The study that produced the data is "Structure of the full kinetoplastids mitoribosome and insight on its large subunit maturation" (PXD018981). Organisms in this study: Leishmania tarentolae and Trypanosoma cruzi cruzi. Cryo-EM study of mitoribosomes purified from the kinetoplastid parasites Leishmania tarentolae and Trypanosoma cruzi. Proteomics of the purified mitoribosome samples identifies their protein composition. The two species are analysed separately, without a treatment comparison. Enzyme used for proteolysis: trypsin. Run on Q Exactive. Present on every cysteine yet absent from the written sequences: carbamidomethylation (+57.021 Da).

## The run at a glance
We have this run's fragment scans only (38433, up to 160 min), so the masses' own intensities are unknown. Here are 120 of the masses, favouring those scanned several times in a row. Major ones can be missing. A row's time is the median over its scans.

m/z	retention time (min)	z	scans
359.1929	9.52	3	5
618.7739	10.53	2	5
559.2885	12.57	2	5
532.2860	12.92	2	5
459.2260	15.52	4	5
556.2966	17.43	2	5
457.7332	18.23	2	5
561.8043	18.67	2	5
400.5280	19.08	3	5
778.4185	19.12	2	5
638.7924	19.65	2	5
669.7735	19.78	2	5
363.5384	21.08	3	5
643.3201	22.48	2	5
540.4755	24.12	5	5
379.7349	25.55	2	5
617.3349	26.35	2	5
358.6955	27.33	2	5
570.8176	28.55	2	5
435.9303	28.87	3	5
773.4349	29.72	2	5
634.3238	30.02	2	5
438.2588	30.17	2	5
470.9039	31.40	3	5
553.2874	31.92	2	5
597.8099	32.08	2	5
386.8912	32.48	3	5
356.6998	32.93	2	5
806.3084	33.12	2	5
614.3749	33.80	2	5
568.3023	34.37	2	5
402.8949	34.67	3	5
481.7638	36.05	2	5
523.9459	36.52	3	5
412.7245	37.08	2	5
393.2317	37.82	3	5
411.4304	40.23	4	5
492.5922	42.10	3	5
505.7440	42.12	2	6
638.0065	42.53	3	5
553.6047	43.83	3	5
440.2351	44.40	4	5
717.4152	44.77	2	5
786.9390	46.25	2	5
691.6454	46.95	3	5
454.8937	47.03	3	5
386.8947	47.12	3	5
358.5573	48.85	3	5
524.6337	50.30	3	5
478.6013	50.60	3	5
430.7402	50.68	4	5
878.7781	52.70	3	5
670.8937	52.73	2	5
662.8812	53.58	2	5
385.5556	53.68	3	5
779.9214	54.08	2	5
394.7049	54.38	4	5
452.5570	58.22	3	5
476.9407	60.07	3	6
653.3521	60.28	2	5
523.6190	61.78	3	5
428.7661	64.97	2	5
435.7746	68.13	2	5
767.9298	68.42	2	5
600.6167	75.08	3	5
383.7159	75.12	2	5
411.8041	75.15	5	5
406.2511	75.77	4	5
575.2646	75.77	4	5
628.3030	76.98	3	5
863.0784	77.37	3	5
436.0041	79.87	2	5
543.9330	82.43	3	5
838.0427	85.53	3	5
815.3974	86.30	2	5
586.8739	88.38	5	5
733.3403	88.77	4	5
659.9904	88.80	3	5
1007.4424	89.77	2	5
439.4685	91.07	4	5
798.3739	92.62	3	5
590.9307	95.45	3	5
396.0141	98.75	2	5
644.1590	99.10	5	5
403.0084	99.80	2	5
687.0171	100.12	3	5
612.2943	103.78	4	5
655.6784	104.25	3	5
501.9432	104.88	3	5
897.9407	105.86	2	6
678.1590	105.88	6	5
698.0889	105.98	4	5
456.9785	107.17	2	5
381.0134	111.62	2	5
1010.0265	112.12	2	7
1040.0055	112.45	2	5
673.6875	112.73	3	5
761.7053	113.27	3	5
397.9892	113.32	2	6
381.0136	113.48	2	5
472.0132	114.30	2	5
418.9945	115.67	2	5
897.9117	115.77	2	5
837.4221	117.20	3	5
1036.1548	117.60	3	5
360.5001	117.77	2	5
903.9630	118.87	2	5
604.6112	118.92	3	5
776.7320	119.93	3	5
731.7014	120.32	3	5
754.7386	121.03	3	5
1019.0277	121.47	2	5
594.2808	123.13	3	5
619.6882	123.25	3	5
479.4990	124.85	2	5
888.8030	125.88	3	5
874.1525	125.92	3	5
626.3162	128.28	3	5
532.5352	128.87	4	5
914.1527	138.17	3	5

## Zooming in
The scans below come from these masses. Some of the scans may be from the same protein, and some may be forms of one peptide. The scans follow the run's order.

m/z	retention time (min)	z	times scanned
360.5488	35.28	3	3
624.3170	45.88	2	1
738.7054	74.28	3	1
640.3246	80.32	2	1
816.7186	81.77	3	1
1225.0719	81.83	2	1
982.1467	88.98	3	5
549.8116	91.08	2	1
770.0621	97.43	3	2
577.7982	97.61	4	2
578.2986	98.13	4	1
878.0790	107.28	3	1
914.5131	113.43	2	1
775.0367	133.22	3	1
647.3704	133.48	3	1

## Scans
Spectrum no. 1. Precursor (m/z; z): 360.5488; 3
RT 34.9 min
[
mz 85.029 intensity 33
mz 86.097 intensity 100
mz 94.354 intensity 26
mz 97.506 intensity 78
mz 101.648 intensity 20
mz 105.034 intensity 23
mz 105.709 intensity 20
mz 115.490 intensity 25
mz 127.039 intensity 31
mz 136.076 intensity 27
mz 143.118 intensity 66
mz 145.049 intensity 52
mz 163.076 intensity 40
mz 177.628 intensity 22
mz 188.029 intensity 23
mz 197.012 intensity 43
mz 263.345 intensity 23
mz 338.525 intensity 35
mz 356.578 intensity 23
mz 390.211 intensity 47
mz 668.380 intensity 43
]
Peak annotations: no ion series assigned
Rank 1: unassigned

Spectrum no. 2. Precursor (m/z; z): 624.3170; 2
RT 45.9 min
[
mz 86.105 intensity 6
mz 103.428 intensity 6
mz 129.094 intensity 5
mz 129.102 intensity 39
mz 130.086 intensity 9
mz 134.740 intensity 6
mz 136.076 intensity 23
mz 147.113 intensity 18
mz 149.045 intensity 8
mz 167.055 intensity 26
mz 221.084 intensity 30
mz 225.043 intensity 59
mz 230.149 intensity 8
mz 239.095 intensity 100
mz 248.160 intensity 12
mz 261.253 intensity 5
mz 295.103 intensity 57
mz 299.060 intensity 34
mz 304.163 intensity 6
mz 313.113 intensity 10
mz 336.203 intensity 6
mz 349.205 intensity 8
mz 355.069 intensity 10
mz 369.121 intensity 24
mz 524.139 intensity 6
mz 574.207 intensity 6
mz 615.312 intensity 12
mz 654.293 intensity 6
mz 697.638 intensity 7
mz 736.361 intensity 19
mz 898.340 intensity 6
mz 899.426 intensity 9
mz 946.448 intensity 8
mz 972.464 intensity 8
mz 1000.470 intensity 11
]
Peak annotations:
147.113 → y1
248.160 → y2
349.205 → y3
736.361 → b6
899.426 → b7
1000.470 → b8
129.102 → y1-H2O
130.086 → y1-NH3
230.149 → y2-H2O
615.312 → prec-H2O++
136.076 → Imm-Y
Rank 1: YRSESLYTTK [90%]
Protein: Uncharacterized protein (C3747_9g80, A0A2V2XFM3, Trypanosoma cruzi)

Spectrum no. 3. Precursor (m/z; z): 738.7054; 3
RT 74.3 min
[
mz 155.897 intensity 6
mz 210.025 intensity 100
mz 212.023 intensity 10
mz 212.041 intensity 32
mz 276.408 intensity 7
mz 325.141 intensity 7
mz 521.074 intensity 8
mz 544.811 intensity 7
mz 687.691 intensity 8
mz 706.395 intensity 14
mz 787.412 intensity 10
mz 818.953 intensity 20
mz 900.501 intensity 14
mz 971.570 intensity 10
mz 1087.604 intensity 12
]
Peak annotations: no ion series assigned
Rank 1: no reliable match

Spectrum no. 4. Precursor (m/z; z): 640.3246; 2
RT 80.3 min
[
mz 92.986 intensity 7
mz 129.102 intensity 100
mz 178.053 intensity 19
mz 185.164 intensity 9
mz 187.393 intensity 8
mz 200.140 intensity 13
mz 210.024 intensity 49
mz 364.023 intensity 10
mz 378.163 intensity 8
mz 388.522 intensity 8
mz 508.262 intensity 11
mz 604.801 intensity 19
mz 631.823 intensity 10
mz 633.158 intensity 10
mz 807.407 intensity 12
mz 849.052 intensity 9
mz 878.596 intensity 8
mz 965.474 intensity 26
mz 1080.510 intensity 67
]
Peak annotations:
508.262 → y3
807.407 → y6
965.474 → y8
1080.510 → y9
604.801 → y10++
200.140 → b2
Rank 1: AKDGTEAVFWR [99%]
Protein: Uncharacterized protein (C3747_89g141, A0A2V2WPV3, Trypanosoma cruzi)

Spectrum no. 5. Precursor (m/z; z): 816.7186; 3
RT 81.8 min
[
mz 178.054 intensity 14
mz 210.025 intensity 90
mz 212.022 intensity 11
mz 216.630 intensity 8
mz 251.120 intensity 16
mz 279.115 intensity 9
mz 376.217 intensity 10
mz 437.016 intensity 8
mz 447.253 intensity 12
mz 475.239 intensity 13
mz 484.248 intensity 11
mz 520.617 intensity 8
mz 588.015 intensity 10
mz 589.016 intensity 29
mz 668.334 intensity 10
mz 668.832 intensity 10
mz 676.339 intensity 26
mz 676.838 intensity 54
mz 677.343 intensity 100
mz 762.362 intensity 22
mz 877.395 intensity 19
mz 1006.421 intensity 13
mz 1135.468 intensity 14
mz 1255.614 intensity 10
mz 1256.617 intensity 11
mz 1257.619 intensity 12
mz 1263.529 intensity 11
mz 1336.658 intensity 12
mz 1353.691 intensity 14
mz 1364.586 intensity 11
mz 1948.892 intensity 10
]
Peak annotations:
376.217 → y4
447.253 → y5
762.362 → y8
877.395 → y9
1006.421 → y10
1135.468 → y11
1263.529 → y13
1364.586 → y14
Rank 1: LTAGGPGTQTTVTGAEEDGEEASAAK [90%]
Protein: Uncharacterized protein (C3747_89g141, A0A2V2WPV3, Trypanosoma cruzi)

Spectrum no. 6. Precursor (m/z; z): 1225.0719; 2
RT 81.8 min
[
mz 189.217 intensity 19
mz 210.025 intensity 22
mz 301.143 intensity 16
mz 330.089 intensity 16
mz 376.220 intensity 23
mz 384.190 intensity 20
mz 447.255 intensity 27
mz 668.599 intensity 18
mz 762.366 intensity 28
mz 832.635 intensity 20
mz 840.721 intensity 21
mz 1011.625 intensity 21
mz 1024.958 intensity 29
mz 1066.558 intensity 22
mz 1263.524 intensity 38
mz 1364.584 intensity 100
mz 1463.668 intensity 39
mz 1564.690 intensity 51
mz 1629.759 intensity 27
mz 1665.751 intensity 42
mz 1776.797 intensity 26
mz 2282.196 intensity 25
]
Peak annotations:
376.220 → y4
447.255 → y5
762.366 → y8
1263.524 → y13
1364.584 → y14
1463.668 → y15
1564.690 → y16
1665.751 → y17
1024.958 → y21++
1776.797 → y18-NH3
1066.558 → b12-H2O
384.190 → int PGTQ
Rank 1: LTAGGPGTQTTVTGAEEDGEEASAAK as its M+1 isotope [90%]
Protein: Uncharacterized protein (C3747_89g141, A0A2V2WPV3, Trypanosoma cruzi)

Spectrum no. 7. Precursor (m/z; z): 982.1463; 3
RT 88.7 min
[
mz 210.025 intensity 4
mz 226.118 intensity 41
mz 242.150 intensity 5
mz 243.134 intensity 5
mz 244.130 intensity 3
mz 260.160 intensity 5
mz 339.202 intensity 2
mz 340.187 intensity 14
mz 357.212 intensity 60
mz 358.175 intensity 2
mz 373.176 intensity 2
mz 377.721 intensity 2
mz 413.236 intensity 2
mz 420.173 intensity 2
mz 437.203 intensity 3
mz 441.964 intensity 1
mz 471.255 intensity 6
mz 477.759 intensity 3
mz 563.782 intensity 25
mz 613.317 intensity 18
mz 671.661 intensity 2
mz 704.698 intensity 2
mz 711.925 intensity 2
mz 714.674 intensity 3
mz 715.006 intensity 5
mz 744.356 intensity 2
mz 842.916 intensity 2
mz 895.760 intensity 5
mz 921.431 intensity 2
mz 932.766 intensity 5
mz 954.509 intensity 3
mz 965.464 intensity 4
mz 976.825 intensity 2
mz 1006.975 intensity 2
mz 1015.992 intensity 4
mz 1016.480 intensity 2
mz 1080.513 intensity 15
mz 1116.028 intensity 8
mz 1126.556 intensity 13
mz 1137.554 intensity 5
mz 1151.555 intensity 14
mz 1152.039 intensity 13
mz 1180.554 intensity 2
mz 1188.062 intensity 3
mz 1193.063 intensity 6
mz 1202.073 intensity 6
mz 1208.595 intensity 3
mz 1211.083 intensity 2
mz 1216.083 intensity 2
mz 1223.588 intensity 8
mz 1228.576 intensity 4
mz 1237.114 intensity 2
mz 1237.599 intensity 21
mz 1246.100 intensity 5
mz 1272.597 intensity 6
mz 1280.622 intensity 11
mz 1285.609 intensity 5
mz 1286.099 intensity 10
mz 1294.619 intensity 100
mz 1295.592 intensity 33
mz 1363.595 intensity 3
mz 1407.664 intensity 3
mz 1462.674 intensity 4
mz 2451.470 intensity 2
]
Peak annotations:
260.160 → y2
357.212 → y3
471.255 → y4
377.721 → b6++
413.236 → b7++
954.509 → b8
477.759 → b8++
1126.556 → b10
563.782 → b10++
613.317 → b11++
842.916 → b16++
965.464 → b19++
1015.992 → b20++
1080.513 → b21++
1116.028 → b22++
1151.555 → b23++
1202.073 → b24++
1237.599 → b25++
1294.619 → b26++
242.150 → y2-H2O
243.134 → y2-NH3
339.202 → y3-H2O
340.187 → y3-NH3
1208.595 → b11-NH3
921.431 → b18-NH3++
1006.975 → b20-H2O++
1193.063 → b24-H2O++
1228.576 → b25-H2O++
1285.609 → b26-H2O++
1286.099 → b26-NH3++
226.118 → int PQ
244.130 → int AAT
Rank 1: RREQAIAEGDVPSSTSSSATEAATANPQL [99%]
Protein: Putative MRB1-associated protein (C3747_19g258, A0A2V2XA66, Trypanosoma cruzi)

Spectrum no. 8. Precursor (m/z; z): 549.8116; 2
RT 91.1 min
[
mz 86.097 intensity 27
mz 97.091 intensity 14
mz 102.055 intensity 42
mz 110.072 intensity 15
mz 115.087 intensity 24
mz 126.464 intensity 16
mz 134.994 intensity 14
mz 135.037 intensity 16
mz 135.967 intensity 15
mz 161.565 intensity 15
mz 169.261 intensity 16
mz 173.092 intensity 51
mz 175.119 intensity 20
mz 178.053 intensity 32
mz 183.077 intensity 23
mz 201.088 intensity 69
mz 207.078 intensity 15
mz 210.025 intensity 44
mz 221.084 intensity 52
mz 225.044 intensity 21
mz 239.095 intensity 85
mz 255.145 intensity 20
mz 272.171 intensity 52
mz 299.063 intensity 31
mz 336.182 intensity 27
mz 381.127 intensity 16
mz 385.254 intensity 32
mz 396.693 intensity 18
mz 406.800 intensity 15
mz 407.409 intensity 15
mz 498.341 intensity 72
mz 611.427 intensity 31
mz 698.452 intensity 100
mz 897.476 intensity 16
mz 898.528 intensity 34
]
Peak annotations:
175.119 → y1
272.171 → y2
385.254 → y3
498.341 → y4
611.427 → y5
698.452 → y6
898.528 → y8
201.088 → b2
255.145 → y2-NH3
183.077 → b2-H2O
102.055 → a1
173.092 → a2
86.097 → Imm-L/I
Rank 1: EAAESILLPR [99%]
Protein: Uncharacterized protein (C3747_89g141, A0A2V2WPV3, Trypanosoma cruzi)

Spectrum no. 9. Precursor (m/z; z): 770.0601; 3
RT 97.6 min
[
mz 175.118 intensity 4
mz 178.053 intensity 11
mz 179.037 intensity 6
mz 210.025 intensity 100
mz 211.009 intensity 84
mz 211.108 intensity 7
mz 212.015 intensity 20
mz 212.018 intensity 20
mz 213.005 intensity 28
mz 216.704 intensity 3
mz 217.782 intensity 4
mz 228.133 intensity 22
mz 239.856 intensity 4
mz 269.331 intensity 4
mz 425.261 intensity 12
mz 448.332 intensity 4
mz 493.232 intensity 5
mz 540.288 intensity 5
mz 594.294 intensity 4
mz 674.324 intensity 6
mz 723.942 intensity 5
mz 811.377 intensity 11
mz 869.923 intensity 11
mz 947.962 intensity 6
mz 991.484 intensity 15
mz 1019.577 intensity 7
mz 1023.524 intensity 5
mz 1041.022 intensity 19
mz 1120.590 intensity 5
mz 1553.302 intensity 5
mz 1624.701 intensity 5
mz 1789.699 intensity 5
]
Peak annotations:
175.118 → y1
425.261 → y3
540.288 → y4
1019.577 → y8
869.923 → y14++
947.962 → y16++
991.484 → y17++
1041.022 → y18++
228.133 → b2
211.108 → b2-NH3
Rank 1: VQVSGVSDETTWHTLKDHLR [90%]
Protein: Putative MRB1-associated protein (C3747_19g258, A0A2V2XA66, Trypanosoma cruzi)

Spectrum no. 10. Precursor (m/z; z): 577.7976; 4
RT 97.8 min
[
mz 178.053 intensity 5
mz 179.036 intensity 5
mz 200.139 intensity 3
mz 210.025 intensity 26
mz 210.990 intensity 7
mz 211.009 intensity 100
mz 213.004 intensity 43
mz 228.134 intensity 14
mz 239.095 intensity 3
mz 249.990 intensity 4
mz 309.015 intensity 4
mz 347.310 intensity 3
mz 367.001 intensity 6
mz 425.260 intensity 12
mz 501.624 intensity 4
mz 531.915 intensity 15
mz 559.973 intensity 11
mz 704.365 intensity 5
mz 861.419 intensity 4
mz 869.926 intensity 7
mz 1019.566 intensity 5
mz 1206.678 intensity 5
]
Same neutral mass as scan 9, at another charge and at about the same time. Shared peaks include scan 9's b2, y3, y8 and y14++.
Peak annotations:
425.260 → y3
1019.566 → y8
869.926 → y14++
228.134 → b2
861.419 → y14-NH3++
200.139 → a2
Rank 1: VQVSGVSDETTWHTLKDHLR [90%]
Protein: Putative MRB1-associated protein (C3747_19g258, A0A2V2XA66, Trypanosoma cruzi)

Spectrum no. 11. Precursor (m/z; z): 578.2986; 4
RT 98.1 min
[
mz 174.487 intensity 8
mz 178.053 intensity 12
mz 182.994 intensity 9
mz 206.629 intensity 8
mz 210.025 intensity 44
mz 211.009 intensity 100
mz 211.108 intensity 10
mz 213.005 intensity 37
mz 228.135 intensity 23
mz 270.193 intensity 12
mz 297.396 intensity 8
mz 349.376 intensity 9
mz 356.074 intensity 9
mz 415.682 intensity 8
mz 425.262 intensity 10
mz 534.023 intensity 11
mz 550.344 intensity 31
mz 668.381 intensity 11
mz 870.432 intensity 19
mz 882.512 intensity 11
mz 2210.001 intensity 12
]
Peak annotations:
425.262 → y3
668.381 → y5
882.512 → y7
228.135 → b2
270.193 → y2-H2O
211.108 → b2-NH3
Rank 1: VQVSGVSDETTWHTLKDHLR as its M+2 isotope [60%]
Protein: Putative MRB1-associated protein (C3747_19g258, A0A2V2XA66, Trypanosoma cruzi), if the peptide is right

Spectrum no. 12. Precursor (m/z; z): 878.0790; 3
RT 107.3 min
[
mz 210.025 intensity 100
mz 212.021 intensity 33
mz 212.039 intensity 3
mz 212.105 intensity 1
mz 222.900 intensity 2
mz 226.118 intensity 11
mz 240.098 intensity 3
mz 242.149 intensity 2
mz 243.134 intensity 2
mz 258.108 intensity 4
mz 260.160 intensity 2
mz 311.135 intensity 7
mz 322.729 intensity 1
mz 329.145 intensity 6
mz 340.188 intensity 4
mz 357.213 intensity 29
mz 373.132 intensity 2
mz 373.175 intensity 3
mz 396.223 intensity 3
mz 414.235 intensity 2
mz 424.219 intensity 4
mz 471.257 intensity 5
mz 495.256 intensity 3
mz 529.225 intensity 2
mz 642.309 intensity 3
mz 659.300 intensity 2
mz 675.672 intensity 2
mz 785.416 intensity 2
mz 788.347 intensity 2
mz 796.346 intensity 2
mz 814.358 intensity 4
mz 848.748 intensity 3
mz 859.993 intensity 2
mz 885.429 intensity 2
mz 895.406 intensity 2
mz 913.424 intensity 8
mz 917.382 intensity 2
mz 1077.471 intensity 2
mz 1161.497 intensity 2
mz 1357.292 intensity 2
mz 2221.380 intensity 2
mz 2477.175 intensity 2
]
Relative to scan 7, this peptide measures about 312.20 Da lighter. Recurring here: scan 7's y2, y3 and y4. Shifted by that mass: scan 7's b8 to 642.309 (b6 here), b10 to 814.358 (b8 here).
Peak annotations:
260.160 → y2
357.213 → y3
471.257 → y4
785.416 → y8
258.108 → b2
329.145 → b3
642.309 → b6
814.358 → b8
913.424 → b9
242.149 → y2-H2O
243.134 → y2-NH3
340.188 → y3-NH3
240.098 → b2-H2O
311.135 → b3-H2O
424.219 → b4-H2O
495.256 → b5-H2O
796.346 → b8-H2O
885.429 → a9
Rank 1: EQAIAEGDVPSSTSSSATEAATANPQL [90%]
Protein: Putative MRB1-associated protein (C3747_19g258, A0A2V2XA66, Trypanosoma cruzi)

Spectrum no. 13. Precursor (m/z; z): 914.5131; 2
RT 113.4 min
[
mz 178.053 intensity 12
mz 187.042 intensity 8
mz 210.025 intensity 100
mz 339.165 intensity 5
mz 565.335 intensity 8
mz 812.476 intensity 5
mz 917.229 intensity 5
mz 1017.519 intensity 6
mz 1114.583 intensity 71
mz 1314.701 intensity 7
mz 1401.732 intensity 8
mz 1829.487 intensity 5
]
Peak annotations:
1017.519 → y10
1114.583 → y11
1314.701 → y13
1401.732 → y14
Rank 1: LLTVSSLPGTTVEANAVR [60%]
Protein: Uncharacterized protein (C3747_89g141, A0A2V2WPV3, Trypanosoma cruzi), if the peptide is right

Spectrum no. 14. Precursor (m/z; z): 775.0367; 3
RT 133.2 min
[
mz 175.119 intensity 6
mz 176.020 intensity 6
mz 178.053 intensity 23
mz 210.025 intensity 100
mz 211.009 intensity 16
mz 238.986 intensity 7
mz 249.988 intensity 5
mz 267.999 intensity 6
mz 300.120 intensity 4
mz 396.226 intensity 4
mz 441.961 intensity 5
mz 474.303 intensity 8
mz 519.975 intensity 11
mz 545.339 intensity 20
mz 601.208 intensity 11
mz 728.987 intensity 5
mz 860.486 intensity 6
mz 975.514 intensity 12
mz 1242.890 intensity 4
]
Peak annotations:
175.119 → y1
474.303 → y4
545.339 → y5
860.486 → y8
975.514 → y9
300.120 → int PSD
601.208 → int PSDEGD
Rank 1: FTAAGLPSDEGDWDDSIATVVR as its M+1 isotope [60%]
Protein: Uncharacterized protein (C3747_89g141, A0A2V2WPV3, Trypanosoma cruzi), if the peptide is right

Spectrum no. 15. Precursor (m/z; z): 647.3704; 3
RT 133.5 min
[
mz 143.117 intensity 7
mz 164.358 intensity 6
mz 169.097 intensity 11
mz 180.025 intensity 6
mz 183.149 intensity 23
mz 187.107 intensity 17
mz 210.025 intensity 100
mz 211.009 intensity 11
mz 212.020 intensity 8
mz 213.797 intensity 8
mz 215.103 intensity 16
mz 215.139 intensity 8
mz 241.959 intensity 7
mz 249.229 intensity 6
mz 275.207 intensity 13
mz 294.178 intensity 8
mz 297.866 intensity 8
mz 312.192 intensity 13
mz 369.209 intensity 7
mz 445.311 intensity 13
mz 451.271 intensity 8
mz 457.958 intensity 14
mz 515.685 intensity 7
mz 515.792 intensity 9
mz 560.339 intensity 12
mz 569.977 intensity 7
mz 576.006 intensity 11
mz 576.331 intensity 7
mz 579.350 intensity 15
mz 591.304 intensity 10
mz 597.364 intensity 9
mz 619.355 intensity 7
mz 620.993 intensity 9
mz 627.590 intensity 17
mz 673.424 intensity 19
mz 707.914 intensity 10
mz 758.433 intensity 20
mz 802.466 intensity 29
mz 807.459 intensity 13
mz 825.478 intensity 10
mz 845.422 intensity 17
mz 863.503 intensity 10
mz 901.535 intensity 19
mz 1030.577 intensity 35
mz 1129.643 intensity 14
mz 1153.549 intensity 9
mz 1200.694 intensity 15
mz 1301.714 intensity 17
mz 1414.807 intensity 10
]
Peak annotations:
275.207 → y2
445.311 → y4
560.339 → y5
673.424 → y6
802.466 → y7
901.535 → y8
451.271 → y8++
1030.577 → y9
515.792 → y9++
1129.643 → y10
1414.807 → y13
707.914 → y13++
758.433 → y14++
863.503 → y16++
576.006 → y16+++
215.103 → b2
187.107 → a2
215.139 → int LT
294.178 → int PLT-H2O
312.192 → int PLT
597.364 → int PLTLTA
Rank 1: VDPLTLTAVEVEIDGIKK [99%]
Protein: Putative MRB1-associated protein (C3747_19g258, A0A2V2XA66, Trypanosoma cruzi)

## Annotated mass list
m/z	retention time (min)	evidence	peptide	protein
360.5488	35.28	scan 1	unknown	-
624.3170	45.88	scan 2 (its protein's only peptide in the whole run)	YRSESLYTTK	Uncharacterized protein (A0A2V2XFM3) (rests on one peptide)
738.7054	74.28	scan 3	unknown	-
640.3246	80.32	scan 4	AKDGTEAVFWR	Uncharacterized protein (A0A2V2WPV3)
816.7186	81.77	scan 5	LTAGGPGTQTTVTGAEEDGEEASAAK	Uncharacterized protein (A0A2V2WPV3)
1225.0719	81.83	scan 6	LTAGGPGTQTTVTGAEEDGEEASAAK as its M+1 isotope	Uncharacterized protein (A0A2V2WPV3)
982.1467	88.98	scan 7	RREQAIAEGDVPSSTSSSATEAATANPQL	Putative MRB1-associated protein (A0A2V2XA66)
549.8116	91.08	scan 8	EAAESILLPR	Uncharacterized protein (A0A2V2WPV3)
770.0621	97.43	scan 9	VQVSGVSDETTWHTLKDHLR	Putative MRB1-associated protein (A0A2V2XA66)
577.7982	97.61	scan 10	VQVSGVSDETTWHTLKDHLR	Putative MRB1-associated protein (A0A2V2XA66)
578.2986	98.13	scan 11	VQVSGVSDETTWHTLKDHLR as its M+2 isotope (uncertain)	Putative MRB1-associated protein (A0A2V2XA66), if the peptide is right
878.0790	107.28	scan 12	EQAIAEGDVPSSTSSSATEAATANPQL	Putative MRB1-associated protein (A0A2V2XA66)
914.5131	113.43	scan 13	LLTVSSLPGTTVEANAVR (uncertain)	Uncharacterized protein (A0A2V2WPV3), if the peptide is right
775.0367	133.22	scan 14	FTAAGLPSDEGDWDDSIATVVR as its M+1 isotope (uncertain)	Uncharacterized protein (A0A2V2WPV3), if the peptide is right
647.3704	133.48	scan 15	VDPLTLTAVEVEIDGIKK	Putative MRB1-associated protein (A0A2V2XA66)

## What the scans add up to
- Scans 4, 5, 6 and 8: 3 peptides of Uncharacterized protein (C3747_89g141, A0A2V2WPV3, Trypanosoma cruzi). These scans cover residues 155-164, 579-589 and 851-876 of its 917 residues. Scans 13 and 14 may belong here too.
- Scans 7, 9, 10, 12 and 15: 4 peptides of Putative MRB1-associated protein (C3747_19g258, A0A2V2XA66, Trypanosoma cruzi). These scans cover residues 199-216, 222-241 and 321-349 of its 349 residues. Scan 11 may belong here too.